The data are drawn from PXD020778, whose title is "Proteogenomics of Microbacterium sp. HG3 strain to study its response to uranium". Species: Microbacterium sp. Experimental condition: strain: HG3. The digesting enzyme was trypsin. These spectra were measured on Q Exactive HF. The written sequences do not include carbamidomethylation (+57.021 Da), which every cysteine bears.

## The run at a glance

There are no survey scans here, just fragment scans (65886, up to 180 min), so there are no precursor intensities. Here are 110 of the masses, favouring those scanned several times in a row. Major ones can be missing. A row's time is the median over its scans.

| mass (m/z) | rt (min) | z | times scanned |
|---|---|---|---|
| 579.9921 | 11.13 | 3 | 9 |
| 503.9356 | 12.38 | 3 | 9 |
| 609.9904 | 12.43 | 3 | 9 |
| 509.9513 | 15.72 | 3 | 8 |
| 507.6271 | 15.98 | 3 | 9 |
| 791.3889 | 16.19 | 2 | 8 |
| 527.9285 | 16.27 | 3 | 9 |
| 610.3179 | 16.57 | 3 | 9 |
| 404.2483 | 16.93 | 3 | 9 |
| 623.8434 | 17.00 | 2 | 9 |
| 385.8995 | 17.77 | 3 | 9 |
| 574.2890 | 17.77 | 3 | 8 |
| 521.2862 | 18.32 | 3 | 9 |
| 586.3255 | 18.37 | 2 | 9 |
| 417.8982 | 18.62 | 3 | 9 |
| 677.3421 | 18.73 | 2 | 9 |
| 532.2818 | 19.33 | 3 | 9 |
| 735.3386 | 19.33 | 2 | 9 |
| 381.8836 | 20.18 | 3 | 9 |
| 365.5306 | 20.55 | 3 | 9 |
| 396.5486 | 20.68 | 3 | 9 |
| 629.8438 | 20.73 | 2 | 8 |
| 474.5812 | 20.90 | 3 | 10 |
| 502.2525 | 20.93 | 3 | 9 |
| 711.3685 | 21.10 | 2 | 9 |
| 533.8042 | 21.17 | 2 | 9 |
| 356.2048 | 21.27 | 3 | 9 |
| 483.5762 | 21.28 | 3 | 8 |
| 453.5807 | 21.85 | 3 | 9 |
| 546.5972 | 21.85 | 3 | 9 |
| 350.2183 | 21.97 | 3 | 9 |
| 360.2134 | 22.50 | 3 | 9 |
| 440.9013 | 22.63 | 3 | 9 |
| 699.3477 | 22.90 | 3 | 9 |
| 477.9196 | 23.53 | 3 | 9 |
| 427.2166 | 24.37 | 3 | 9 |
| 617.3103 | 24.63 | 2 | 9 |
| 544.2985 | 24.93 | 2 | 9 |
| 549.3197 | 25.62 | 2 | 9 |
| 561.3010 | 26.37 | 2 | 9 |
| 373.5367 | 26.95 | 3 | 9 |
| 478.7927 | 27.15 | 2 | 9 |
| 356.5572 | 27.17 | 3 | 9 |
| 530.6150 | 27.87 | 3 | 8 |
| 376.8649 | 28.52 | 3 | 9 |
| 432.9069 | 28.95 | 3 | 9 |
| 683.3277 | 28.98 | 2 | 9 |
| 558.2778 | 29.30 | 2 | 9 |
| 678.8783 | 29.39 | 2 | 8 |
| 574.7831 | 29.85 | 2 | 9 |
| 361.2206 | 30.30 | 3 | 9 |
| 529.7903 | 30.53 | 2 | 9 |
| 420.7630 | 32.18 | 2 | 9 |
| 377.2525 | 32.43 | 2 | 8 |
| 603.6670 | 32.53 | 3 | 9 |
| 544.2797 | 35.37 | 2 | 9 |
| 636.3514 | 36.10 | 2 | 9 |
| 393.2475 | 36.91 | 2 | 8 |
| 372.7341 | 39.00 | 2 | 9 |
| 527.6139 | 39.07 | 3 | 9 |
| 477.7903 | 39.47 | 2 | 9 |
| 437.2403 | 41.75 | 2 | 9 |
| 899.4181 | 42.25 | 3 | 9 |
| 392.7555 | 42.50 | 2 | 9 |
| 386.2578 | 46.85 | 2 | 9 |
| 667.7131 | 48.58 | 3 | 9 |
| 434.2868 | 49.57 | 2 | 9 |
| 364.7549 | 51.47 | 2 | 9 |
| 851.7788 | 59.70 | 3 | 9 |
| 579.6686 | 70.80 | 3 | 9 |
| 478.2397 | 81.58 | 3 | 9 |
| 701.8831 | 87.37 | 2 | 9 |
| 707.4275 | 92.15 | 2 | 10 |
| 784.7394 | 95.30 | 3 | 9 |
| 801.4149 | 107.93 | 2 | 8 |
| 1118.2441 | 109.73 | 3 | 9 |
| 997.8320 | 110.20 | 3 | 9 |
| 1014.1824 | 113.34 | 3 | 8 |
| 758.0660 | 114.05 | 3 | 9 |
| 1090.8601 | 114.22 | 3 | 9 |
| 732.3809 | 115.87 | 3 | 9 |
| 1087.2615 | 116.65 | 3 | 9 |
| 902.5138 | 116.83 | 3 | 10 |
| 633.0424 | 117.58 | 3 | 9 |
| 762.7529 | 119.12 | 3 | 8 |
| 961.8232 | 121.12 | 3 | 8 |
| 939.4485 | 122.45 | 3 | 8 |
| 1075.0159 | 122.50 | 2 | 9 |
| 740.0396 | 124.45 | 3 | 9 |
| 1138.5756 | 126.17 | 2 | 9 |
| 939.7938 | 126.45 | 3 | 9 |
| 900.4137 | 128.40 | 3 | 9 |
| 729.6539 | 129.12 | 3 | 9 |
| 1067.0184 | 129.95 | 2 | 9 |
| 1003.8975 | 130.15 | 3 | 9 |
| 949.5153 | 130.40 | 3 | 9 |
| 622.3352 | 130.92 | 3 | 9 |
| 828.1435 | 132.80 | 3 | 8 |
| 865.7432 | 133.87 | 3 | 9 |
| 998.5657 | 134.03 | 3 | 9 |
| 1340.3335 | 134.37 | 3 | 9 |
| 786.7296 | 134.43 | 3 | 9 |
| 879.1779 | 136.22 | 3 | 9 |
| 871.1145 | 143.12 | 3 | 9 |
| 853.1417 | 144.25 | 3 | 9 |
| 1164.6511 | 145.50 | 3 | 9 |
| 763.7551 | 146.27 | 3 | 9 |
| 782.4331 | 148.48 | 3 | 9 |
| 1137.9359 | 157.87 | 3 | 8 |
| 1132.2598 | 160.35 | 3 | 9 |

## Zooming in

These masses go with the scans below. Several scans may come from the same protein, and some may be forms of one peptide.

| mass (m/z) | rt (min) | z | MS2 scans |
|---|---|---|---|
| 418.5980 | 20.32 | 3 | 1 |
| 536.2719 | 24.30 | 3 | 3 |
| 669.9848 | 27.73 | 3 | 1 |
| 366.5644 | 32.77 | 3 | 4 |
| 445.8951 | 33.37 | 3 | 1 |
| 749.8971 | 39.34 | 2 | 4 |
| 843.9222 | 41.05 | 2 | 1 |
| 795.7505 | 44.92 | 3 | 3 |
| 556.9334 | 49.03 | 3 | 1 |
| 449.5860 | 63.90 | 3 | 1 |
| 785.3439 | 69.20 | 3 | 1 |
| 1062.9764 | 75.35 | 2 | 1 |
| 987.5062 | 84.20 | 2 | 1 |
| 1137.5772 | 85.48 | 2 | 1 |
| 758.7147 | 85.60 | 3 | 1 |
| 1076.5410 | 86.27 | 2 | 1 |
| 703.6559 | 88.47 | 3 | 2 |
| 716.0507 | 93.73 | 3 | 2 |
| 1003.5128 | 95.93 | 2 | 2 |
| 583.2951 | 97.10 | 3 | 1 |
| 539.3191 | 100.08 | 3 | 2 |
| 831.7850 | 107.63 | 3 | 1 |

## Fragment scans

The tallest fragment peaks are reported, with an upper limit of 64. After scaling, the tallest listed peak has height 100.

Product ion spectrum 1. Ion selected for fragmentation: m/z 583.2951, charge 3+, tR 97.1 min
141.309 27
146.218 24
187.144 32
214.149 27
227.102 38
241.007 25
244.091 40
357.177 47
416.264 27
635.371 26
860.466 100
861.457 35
Top hit: GETLDQLMPEAFAAVR, probability 60%
Protein: Protein translocase subunit SecA (secA, A0AAJ5V9M0, Microbacterium maritypicum), if the peptide is right
Annotated peaks: {"416.264": "y4", "860.466": "y8", "357.177": "internal LDQ"}

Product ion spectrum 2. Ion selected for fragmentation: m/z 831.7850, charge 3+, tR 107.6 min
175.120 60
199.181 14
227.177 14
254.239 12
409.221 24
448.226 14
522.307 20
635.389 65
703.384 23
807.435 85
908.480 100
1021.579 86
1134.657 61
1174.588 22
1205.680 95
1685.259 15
Top hit: no peptide assigned
A peptide near this m/z would explain some peaks: GVPAAHAVWGNNIAILTGDILFSR/3 at m/z 831.45, with y1 175.120, y3 409.221, y4 522.307, y5 635.389, b8 703.384, y7 807.435, y8 908.480, y10 1134.657

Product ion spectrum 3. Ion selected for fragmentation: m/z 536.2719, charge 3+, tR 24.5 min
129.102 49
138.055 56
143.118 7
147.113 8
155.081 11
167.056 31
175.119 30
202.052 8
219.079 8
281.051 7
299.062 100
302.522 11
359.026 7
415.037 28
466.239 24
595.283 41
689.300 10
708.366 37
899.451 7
Top hit: AM[Oxidation]AQRDPLIEYQR, probability 99%
Protein: Protein translocase subunit SecA (secA, A0AAJ5V9M0, Microbacterium maritypicum)
Annotated peaks: {"175.119": "y1", "466.239": "y3", "595.283": "y4", "708.366": "y5", "219.079": "b2", "689.300": "b6", "155.081": "b2-CH4SO"}

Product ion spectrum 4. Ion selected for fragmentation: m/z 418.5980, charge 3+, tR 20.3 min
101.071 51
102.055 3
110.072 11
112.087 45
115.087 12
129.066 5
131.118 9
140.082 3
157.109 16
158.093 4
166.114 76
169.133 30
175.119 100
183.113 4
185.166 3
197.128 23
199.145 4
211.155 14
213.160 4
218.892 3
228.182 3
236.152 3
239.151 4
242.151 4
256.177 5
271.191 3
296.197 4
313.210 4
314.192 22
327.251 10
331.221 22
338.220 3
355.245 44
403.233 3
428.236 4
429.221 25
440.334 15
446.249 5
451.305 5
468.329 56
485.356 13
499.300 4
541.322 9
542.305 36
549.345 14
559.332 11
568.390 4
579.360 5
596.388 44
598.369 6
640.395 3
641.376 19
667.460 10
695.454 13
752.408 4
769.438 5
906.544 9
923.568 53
Top hit: RVVLQVLDRR, probability 99%
Protein: Protein translocase subunit SecA (secA, A0AAJ5V9M0, Microbacterium maritypicum)
Annotated peaks: {"175.119": "y1", "331.221": "y2", "166.114": "y2++", "446.249": "y3", "559.332": "y4", "549.345": "y9++", "256.177": "b2", "355.245": "b3", "468.329": "b4", "596.388": "b5", "695.454": "b6", "923.568": "b8", "157.109": "y1-H2O", "158.093": "y1-NH3", "313.210": "y2-H2O", "314.192": "y2-NH3", "428.236": "y3-H2O", "429.221": "y3-NH3", "541.322": "y4-H2O", "542.305": "y4-NH3", "640.395": "y5-H2O", "641.376": "y5-NH3", "769.438": "y6-NH3", "239.151": "b2-NH3", "338.220": "b3-NH3", "451.305": "b4-NH3", "579.360": "b5-NH3", "906.544": "b8-NH3", "228.182": "a2", "327.251": "a3", "440.334": "a4", "568.390": "a5", "667.460": "a6", "185.166": "internal VL-CO", "199.145": "internal VV", "213.160": "internal VL", "242.151": "internal LQ", "101.071": "imm(Q)", "112.087": "imm(R-NH3)"}

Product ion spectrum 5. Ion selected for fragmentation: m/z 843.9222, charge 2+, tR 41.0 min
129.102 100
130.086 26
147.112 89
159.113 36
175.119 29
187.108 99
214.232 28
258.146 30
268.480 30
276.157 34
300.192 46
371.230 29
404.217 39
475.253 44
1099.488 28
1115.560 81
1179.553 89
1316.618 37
Top hit: SVIAHTM[Oxidation]DDLLAGAEK, probability 99%
Annotated peaks: {"147.112": "y1", "276.157": "y2", "404.217": "y4", "475.253": "y5", "1179.553": "y11", "1316.618": "y12", "187.108": "b2", "300.192": "b3", "371.230": "b4", "129.102": "y1-H2O", "130.086": "y1-NH3", "258.146": "y2-H2O", "1115.560": "y11-CH4SO", "159.113": "a2"}

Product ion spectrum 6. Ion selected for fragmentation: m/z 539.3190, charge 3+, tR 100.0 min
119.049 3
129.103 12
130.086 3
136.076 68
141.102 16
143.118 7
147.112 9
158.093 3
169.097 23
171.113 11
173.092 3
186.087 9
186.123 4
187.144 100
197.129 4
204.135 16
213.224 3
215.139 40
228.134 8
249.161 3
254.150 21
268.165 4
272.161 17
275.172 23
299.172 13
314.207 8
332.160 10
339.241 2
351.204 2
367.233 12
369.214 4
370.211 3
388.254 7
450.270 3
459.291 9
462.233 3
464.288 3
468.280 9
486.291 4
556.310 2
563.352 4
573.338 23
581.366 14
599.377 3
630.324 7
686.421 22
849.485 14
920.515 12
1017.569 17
Top hit: TLVATLPAYLNAIAGK, probability 99%
Protein: Protein translocase subunit SecA (secA, A0AAJ5V9M0, Microbacterium maritypicum)
Annotated peaks: {"147.112": "y1", "204.135": "y2", "275.172": "y3", "388.254": "y4", "459.291": "y5", "573.338": "y6", "686.421": "y7", "849.485": "y8", "920.515": "y9", "1017.569": "y10", "215.139": "b2", "314.207": "b3", "486.291": "b5", "599.377": "b6", "129.103": "y1-H2O", "130.086": "y1-NH3", "186.123": "y2-H2O", "556.310": "y6-NH3", "197.129": "b2-H2O", "367.233": "b4-H2O", "468.280": "b5-H2O", "581.366": "b6-H2O", "187.144": "a2", "141.102": "internal PA-CO", "143.118": "internal VA-CO", "158.093": "internal NA-CO", "169.097": "internal PA", "171.113": "internal VA", "173.092": "internal AT", "186.087": "internal NA", "228.134": "internal LN", "254.150": "internal VAT-H2O", "272.161": "internal VAT", "299.172": "internal LNA", "332.160": "internal PAY", "370.211": "internal NAIA", "462.233": "internal AYLN", "630.324": "internal PAYLNA", "136.076": "imm(Y)"}

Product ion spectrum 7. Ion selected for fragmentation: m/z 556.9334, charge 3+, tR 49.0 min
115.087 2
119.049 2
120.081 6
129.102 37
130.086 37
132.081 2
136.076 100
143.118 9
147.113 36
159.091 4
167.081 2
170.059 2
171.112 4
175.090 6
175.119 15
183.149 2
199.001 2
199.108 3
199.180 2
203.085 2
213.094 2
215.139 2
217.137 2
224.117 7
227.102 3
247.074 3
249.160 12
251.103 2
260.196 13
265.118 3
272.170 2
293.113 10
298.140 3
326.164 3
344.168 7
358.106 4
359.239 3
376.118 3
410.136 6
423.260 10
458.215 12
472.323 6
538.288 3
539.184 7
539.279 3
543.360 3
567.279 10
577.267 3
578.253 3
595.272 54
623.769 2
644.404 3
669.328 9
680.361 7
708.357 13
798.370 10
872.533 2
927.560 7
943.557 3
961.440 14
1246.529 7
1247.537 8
Top hit: WRDHLYEMDYLK, probability 99%
Protein: Protein translocase subunit SecA (secA, A0AAJ5V9M0, Microbacterium maritypicum)
Annotated peaks: {"147.113": "y1", "260.196": "y2", "423.260": "y3", "538.288": "y4", "669.328": "y5", "798.370": "y6", "961.440": "y7", "458.215": "b3", "595.272": "b4", "298.140": "b4++", "708.357": "b5", "1246.529": "b9", "623.769": "b9++", "129.102": "y1-H2O", "130.086": "y1-NH3", "326.164": "b2-NH3", "577.267": "b4-H2O", "567.279": "a4", "680.361": "a5", "247.074": "internal MD", "265.118": "internal YE-CO", "293.113": "internal YE", "358.106": "internal EMD-H2O", "376.118": "internal EMD", "410.136": "internal MDY", "539.184": "internal YEMD", "136.076": "imm(Y)", "159.091": "imm(W)", "1247.537": "b9 13C"}
Probably mixed in: MAPEGGKAPSVTALLAR/3 at m/z 556.97, with y1 175.119, b2 203.085, y3 359.239, y4 472.323, y5 543.360, y6 644.404, y9 927.560

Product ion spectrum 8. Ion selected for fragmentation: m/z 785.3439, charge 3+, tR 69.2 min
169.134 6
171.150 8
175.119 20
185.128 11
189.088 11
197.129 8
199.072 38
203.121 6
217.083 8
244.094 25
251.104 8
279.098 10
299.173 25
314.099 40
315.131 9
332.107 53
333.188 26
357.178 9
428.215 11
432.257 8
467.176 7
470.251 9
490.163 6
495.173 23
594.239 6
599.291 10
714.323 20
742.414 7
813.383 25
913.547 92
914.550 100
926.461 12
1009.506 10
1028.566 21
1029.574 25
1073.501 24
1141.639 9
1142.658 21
Top hit: DTDYVVMNDEVM[Oxidation]IVDEHTGR, probability 85%
Protein: Protein translocase subunit SecA (secA, A0AAJ5V9M0, Microbacterium maritypicum)
Annotated peaks: {"175.119": "y1", "333.188": "y3", "470.251": "y4", "599.291": "y5", "714.323": "y6", "813.383": "y7", "926.461": "y8", "1073.501": "y9", "217.083": "b2", "332.107": "b3", "495.173": "b4", "594.239": "b5", "1009.506": "y9-CH4SO", "199.072": "b2-H2O", "314.099": "b3-H2O", "189.088": "a2", "467.176": "a4", "251.104": "internal DY-CO", "279.098": "internal DY", "490.163": "internal MNDE"}

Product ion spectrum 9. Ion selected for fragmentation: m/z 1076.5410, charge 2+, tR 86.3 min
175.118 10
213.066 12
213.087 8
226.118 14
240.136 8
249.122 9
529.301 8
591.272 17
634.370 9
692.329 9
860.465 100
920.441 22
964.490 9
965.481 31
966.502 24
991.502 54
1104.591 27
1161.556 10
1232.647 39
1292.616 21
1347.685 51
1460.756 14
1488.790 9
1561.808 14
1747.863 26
Top hit: FEKGETLDQLMPEAFAAVR, probability 99%
Protein: Protein translocase subunit SecA (secA, A0AAJ5V9M0, Microbacterium maritypicum)
Annotated peaks: {"175.118": "y1", "634.370": "y6", "860.465": "y8", "991.502": "y9", "1104.591": "y10", "1232.647": "y11", "1347.685": "y12", "1460.756": "y13", "1561.808": "y14", "1747.863": "y16", "591.272": "b5", "692.329": "b6", "920.441": "b8", "1161.556": "b10", "1292.616": "b11", "249.122": "a2"}

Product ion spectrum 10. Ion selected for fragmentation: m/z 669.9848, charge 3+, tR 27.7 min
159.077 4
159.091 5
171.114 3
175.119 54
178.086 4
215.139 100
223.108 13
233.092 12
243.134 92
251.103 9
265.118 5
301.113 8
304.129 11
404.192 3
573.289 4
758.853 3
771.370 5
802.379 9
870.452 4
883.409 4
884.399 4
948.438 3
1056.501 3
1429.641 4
Top hit: LEYSAANDAGEVEVRNDR, probability 60%
Protein: Protein translocase subunit SecA (secA, A0AAJ5V9M0, Microbacterium maritypicum), if the peptide is right
Annotated peaks: {"175.119": "y1", "404.192": "y3", "883.409": "y16++", "243.134": "b2", "771.370": "y6-NH3", "870.452": "y7-NH3", "1056.501": "y9-NH3", "215.139": "a2", "159.077": "internal SA", "223.108": "internal YS-CO", "233.092": "internal YS-H2O", "251.103": "internal YS", "301.113": "internal AND"}

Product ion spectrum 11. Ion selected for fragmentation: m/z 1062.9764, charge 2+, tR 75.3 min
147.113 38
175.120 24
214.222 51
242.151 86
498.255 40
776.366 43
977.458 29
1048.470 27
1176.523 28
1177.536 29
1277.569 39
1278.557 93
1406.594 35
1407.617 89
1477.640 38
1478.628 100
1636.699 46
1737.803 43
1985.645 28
Top hit: LSGMTGTAETEAAEFMSTYK, probability 45%; alternatively LAGM[Oxidation]TGTAETEAAEFMSTYK, probability 45%
Protein: a variant or close relative of Protein translocase subunit SecA (secA, A0AAJ5V9M0, Microbacterium maritypicum), if the peptide is right
Annotated peaks (best match): {"147.113": "y1", "498.255": "y4", "776.366": "y6", "1176.523": "y10", "1277.569": "y11", "1406.594": "y12", "1477.640": "y13", "1478.628": "b15-H2O"}

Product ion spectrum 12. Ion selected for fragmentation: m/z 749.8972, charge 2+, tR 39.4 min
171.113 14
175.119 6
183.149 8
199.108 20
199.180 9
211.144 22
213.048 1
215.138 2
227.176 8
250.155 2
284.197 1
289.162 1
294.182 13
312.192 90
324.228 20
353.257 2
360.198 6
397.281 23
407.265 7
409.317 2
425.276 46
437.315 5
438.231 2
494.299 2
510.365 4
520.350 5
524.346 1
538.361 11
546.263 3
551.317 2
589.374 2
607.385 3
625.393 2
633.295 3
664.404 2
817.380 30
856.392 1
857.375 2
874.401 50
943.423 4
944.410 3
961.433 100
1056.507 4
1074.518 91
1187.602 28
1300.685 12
Top hit: TPLIISGPSSGEANR, probability 99%
Protein: Protein translocase subunit SecA (secA, A0AAJ5V9M0, Microbacterium maritypicum)
Annotated peaks: {"175.119": "y1", "289.162": "y2", "360.198": "y3", "546.263": "y5", "633.295": "y6", "817.380": "y8", "874.401": "y9", "961.433": "y10", "1074.518": "y11", "1187.602": "y12", "1300.685": "y13", "199.108": "b2", "312.192": "b3", "425.276": "b4", "538.361": "b5", "625.393": "b6", "856.392": "y9-H2O", "857.375": "y9-NH3", "943.423": "y10-H2O", "944.410": "y10-NH3", "1056.507": "y11-H2O", "294.182": "b3-H2O", "407.265": "b4-H2O", "520.350": "b5-H2O", "607.385": "b6-H2O", "664.404": "b7-H2O", "171.113": "a2", "284.197": "a3", "397.281": "a4", "510.365": "a5", "183.149": "internal PL-CO", "199.180": "internal LI-CO", "211.144": "internal PL", "227.176": "internal LI", "324.228": "internal PLI", "437.315": "internal PLII", "524.346": "internal PLIIS"}

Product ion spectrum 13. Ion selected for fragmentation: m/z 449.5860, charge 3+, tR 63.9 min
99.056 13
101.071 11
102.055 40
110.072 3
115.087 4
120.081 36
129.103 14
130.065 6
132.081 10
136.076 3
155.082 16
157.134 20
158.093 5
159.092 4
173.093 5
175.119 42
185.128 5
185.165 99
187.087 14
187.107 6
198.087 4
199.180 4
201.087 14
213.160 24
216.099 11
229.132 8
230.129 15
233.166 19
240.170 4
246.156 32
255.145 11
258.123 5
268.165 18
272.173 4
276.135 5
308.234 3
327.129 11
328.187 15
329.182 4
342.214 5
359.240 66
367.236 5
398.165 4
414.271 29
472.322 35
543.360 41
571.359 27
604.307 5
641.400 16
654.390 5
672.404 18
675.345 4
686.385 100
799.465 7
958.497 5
Top hit: LFQSGAAEAILAR, probability 99%
Protein: Protein translocase subunit SecA (secA, A0AAJ5V9M0, Microbacterium maritypicum)
Annotated peaks: {"175.119": "y1", "246.156": "y2", "359.240": "y3", "472.322": "y4", "543.360": "y5", "672.404": "y6", "604.307": "b6", "675.345": "b7", "158.093": "y1-NH3", "229.132": "y2-NH3", "342.214": "y3-NH3", "654.390": "y6-H2O", "233.166": "a2", "198.087": "internal SGA-H2O", "216.099": "internal SGA", "101.071": "imm(Q)", "102.055": "imm(E)", "120.081": "imm(F)"}

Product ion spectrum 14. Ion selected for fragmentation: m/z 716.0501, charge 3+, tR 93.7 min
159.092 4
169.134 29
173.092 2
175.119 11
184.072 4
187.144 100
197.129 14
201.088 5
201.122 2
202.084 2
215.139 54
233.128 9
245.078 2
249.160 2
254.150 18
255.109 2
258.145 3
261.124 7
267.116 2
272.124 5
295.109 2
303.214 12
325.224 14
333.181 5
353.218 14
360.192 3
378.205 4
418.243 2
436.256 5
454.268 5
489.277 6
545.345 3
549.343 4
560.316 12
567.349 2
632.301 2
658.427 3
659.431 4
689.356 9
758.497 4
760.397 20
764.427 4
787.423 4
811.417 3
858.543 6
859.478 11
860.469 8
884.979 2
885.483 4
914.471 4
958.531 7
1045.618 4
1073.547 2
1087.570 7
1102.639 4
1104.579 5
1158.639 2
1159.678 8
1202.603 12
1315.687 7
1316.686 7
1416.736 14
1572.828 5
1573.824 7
Top hit: TLYPVGVTIDEVVAEAADRK, probability 99%
Protein: Protein translocase subunit SecA (secA, A0AAJ5V9M0, Microbacterium maritypicum)
Annotated peaks: {"303.214": "y2", "418.243": "y3", "489.277": "y4", "560.316": "y5", "689.356": "y6", "760.397": "y7", "958.531": "y9", "1087.570": "y10", "1202.603": "y11", "1315.687": "y12", "1416.736": "y13", "1572.828": "y15", "884.979": "y17++", "215.139": "b2", "378.205": "b3", "197.129": "b2-H2O", "360.192": "b3-H2O", "187.144": "a2", "173.092": "internal AE-CO", "201.088": "internal AE", "201.122": "internal VT", "233.128": "internal YP-CO", "245.078": "internal DE", "254.150": "internal PVG", "258.145": "internal GVT", "261.124": "internal YP", "272.124": "internal AEA", "353.218": "internal PVGV", "454.268": "internal PVGVT", "567.349": "internal PVGVTI", "1316.686": "y12 13C", "1573.824": "y15 13C"}

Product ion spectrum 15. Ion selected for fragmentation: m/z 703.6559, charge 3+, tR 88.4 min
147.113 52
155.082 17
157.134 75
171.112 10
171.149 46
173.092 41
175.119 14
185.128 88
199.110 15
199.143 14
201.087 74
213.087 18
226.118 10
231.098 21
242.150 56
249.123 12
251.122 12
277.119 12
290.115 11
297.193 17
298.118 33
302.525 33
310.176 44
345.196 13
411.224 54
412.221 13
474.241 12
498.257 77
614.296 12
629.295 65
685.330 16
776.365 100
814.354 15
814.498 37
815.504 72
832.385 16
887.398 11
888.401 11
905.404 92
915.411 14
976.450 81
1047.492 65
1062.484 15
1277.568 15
Top hit: LAGMTGTAETEAAEFMSTYK, probability 99%
Protein: Protein translocase subunit SecA (secA, A0AAJ5V9M0, Microbacterium maritypicum)
Annotated peaks: {"147.113": "y1", "310.176": "y2", "411.224": "y3", "498.257": "y4", "629.295": "y5", "776.365": "y6", "905.404": "y7", "976.450": "y8", "1047.492": "y9", "1277.568": "y11", "185.128": "b2", "242.150": "b3", "474.241": "b5", "832.385": "b9", "1062.484": "b11", "887.398": "y7-H2O", "614.296": "b7-H2O", "685.330": "b8-H2O", "915.411": "b10-H2O", "157.134": "a2", "155.082": "internal TA-H2O", "173.092": "internal TA", "201.087": "internal AE", "213.087": "internal ET-H2O", "231.098": "internal ET", "249.123": "internal EF-CO", "277.119": "internal EF", "290.115": "internal GMT", "888.401": "y7-H2O 13C"}

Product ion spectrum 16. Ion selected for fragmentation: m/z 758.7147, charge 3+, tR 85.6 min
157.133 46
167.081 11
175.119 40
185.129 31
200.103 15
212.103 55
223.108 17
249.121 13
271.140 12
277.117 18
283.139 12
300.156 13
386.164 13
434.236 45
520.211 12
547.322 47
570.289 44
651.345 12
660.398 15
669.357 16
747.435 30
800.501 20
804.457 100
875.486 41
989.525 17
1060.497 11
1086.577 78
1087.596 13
Top hit: ALDAGAAVFEAGDPNAGSILSTAR, probability 99%
Annotated peaks: {"175.119": "y1", "434.236": "y4", "547.322": "y5", "660.398": "y6", "747.435": "y7", "804.457": "y8", "875.486": "y9", "989.525": "y10", "1086.577": "y11", "185.129": "b2", "300.156": "b3", "570.289": "b7", "669.357": "b8", "651.345": "b8-H2O", "157.133": "a2", "200.103": "internal AGA", "212.103": "internal PN", "249.121": "internal FE-CO", "271.140": "internal AGAA", "277.117": "internal FE", "283.139": "internal PNA"}

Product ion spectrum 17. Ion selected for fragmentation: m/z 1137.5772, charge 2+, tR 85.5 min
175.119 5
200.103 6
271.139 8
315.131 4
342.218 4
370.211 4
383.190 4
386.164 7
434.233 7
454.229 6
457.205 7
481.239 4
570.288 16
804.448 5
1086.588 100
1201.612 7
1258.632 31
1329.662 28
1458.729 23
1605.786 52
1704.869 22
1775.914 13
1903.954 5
The same neutral mass as scan 16, at another charge and at about the same time. Shared peaks include that scan's b7, y1, y4, y8 and y11.
Top hit: ALDAGAAVFEAGDPNAGSILSTAR, probability 99%
Annotated peaks: {"175.119": "y1", "434.233": "y4", "804.448": "y8", "1086.588": "y11", "1201.612": "y12", "1258.632": "y13", "1329.662": "y14", "1458.729": "y15", "1605.786": "y16", "1704.869": "y17", "1775.914": "y18", "1903.954": "y20", "570.288": "b7", "481.239": "b6-H2O", "200.103": "internal AGA", "271.139": "internal AGAA", "315.131": "internal DAGA"}

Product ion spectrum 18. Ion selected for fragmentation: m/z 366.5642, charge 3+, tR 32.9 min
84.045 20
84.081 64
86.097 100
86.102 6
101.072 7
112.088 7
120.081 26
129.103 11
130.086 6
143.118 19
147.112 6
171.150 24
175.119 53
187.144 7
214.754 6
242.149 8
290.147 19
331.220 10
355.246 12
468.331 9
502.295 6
Against scan 4, this peptide measures about 156.10 Da lighter. Recurring here: that scan's b3, b4 and y1. Shifted by that mass: scan 4's y3 to 290.147 (y2 here).
Top hit: RVVLQVLDR, probability 99%
Protein: Protein translocase subunit SecA (secA, A0AAJ5V9M0, Microbacterium maritypicum)
Annotated peaks: {"175.119": "y1", "290.147": "y2", "502.295": "y4", "355.246": "b3", "468.331": "b4", "242.149": "internal LQ", "84.045": "imm(Q-NH3)", "86.097": "imm(L/I)", "101.072": "imm(Q)", "112.088": "imm(R-NH3)"}

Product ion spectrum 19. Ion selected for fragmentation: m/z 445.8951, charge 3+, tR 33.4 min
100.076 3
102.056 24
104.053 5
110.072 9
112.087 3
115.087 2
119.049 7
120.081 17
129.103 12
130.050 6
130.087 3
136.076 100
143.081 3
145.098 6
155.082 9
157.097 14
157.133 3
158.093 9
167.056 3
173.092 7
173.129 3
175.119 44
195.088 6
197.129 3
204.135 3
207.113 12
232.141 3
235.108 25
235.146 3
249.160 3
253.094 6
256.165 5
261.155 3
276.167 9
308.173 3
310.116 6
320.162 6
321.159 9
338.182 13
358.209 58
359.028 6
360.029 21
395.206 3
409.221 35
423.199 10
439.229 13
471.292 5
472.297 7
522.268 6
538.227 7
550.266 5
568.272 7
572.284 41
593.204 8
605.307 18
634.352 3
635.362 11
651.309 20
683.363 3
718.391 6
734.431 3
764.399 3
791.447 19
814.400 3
Top hit: IGHDVEIYAYR, probability 99%
Annotated peaks: {"175.119": "y1", "338.182": "y2", "409.221": "y3", "572.284": "y4", "814.400": "y6", "308.173": "b3", "423.199": "b4", "522.268": "b5", "651.309": "b6", "764.399": "b7", "158.093": "y1-NH3", "321.159": "y2-NH3", "395.206": "a4", "195.088": "internal GH", "207.113": "internal YA-CO", "235.108": "internal YA", "253.094": "internal HD", "310.116": "internal GHD", "102.056": "imm(E)", "110.072": "imm(H)", "112.087": "imm(R-NH3)", "136.076": "imm(Y)"}
Probably mixed in: VGVYIPGGK/2 at m/z 445.26, with b2 157.097, y2 204.135, b3 256.165, y3 261.155, y4 358.209, y5 471.292, y6 634.352

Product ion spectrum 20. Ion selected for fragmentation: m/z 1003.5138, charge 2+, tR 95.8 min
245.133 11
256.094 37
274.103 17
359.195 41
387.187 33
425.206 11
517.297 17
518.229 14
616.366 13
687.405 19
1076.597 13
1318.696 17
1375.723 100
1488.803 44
Top hit: GTDIMLGGNAEFLAVQELK, probability 99%
Protein: Protein translocase subunit SecA (secA, A0AAJ5V9M0, Microbacterium maritypicum)
Annotated peaks: {"517.297": "y4", "616.366": "y5", "687.405": "y6", "1076.597": "y9", "1318.696": "y12", "1375.723": "y13", "1488.803": "y14", "274.103": "b3", "387.187": "b4", "518.229": "b5", "256.094": "b3-H2O", "359.195": "a4", "245.133": "internal IM"}

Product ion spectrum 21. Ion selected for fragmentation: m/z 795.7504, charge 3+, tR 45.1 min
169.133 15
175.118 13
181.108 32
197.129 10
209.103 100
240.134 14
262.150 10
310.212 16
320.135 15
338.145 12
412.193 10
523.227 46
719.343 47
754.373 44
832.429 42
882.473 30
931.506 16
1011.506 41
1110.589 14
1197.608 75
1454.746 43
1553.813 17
Top hit: HAEGQPVLVGTVSVEKSEYLSR, probability 99%
Protein: Protein translocase subunit SecA (secA, A0AAJ5V9M0, Microbacterium maritypicum)
Annotated peaks: {"175.118": "y1", "262.150": "y2", "754.373": "y6", "882.473": "y7", "1011.506": "y8", "1110.589": "y9", "1197.608": "y10", "1454.746": "y13", "1553.813": "y14", "209.103": "b2", "338.145": "b3", "523.227": "b5", "719.343": "b7", "832.429": "b8", "931.506": "b9", "320.135": "b3-H2O", "181.108": "a2", "169.133": "internal PV-CO", "197.129": "internal PV", "310.212": "internal PVL"}

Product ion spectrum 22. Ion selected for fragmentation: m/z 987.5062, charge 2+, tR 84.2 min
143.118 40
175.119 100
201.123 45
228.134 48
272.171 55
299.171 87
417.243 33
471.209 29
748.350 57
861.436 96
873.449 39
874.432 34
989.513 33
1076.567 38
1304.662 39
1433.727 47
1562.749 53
Top hit: AVGALEEDISKLTDDELR, probability 99%
Protein: Protein translocase subunit SecA (secA, A0AAJ5V9M0, Microbacterium maritypicum)
Annotated peaks: {"175.119": "y1", "417.243": "y3", "748.350": "y6", "861.436": "y7", "989.513": "y8", "1076.567": "y9", "1304.662": "y11", "1433.727": "y12", "1562.749": "y13", "228.134": "b3", "299.171": "b4", "143.118": "a2", "201.123": "internal IS"}

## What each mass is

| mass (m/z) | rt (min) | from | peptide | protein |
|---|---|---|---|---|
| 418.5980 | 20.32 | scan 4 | RVVLQVLDRR | secA |
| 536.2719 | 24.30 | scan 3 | AM[Oxidation]AQRDPLIEYQR | secA |
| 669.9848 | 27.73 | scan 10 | LEYSAANDAGEVEVRNDR (uncertain) | secA, if the peptide is right |
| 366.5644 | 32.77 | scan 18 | RVVLQVLDR | secA |
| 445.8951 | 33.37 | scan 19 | IGHDVEIYAYR | - |
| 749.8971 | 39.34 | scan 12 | TPLIISGPSSGEANR | secA |
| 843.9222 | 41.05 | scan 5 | SVIAHTM[Oxidation]DDLLAGAEK | - |
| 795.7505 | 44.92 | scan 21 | HAEGQPVLVGTVSVEKSEYLSR | secA |
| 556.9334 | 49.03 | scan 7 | WRDHLYEMDYLK | secA |
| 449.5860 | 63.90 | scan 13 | LFQSGAAEAILAR | secA |
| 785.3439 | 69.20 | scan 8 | DTDYVVMNDEVM[Oxidation]IVDEHTGR | secA |
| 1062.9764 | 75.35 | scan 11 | LSGMTGTAETEAAEFMSTYK (only a guess) | a variant or close relative of secA, if the peptide is right |
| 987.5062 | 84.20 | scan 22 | AVGALEEDISKLTDDELR | secA |
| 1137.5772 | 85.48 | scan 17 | ALDAGAAVFEAGDPNAGSILSTAR | - |
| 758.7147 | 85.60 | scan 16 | ALDAGAAVFEAGDPNAGSILSTAR | - |
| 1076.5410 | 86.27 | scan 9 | FEKGETLDQLMPEAFAAVR | secA |
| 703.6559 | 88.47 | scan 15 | LAGMTGTAETEAAEFMSTYK | secA |
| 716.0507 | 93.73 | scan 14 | TLYPVGVTIDEVVAEAADRK | secA |
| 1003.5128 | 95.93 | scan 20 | GTDIMLGGNAEFLAVQELK | secA |
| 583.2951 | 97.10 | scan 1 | GETLDQLMPEAFAAVR (uncertain) | secA, if the peptide is right |
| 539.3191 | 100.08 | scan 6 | TLVATLPAYLNAIAGK | secA |
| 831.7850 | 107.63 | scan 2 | unlabelled | - |

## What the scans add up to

- Scans 3, 4, 6, 7, 8, 9, 12, 13, 14, 15, 18, 20, 21 and 22: 14 peptides of Protein translocase subunit SecA (secA, A0AAJ5V9M0, Microbacterium maritypicum). These scans cover residues 26-43, 53-71, 108-123, 220-234, 305-324, 369-388, 428-449, 492-510, 594-606, 708-727, 765-786 and 793-805 of its 933 residues. Scans 1, 10 and 11 may belong here too.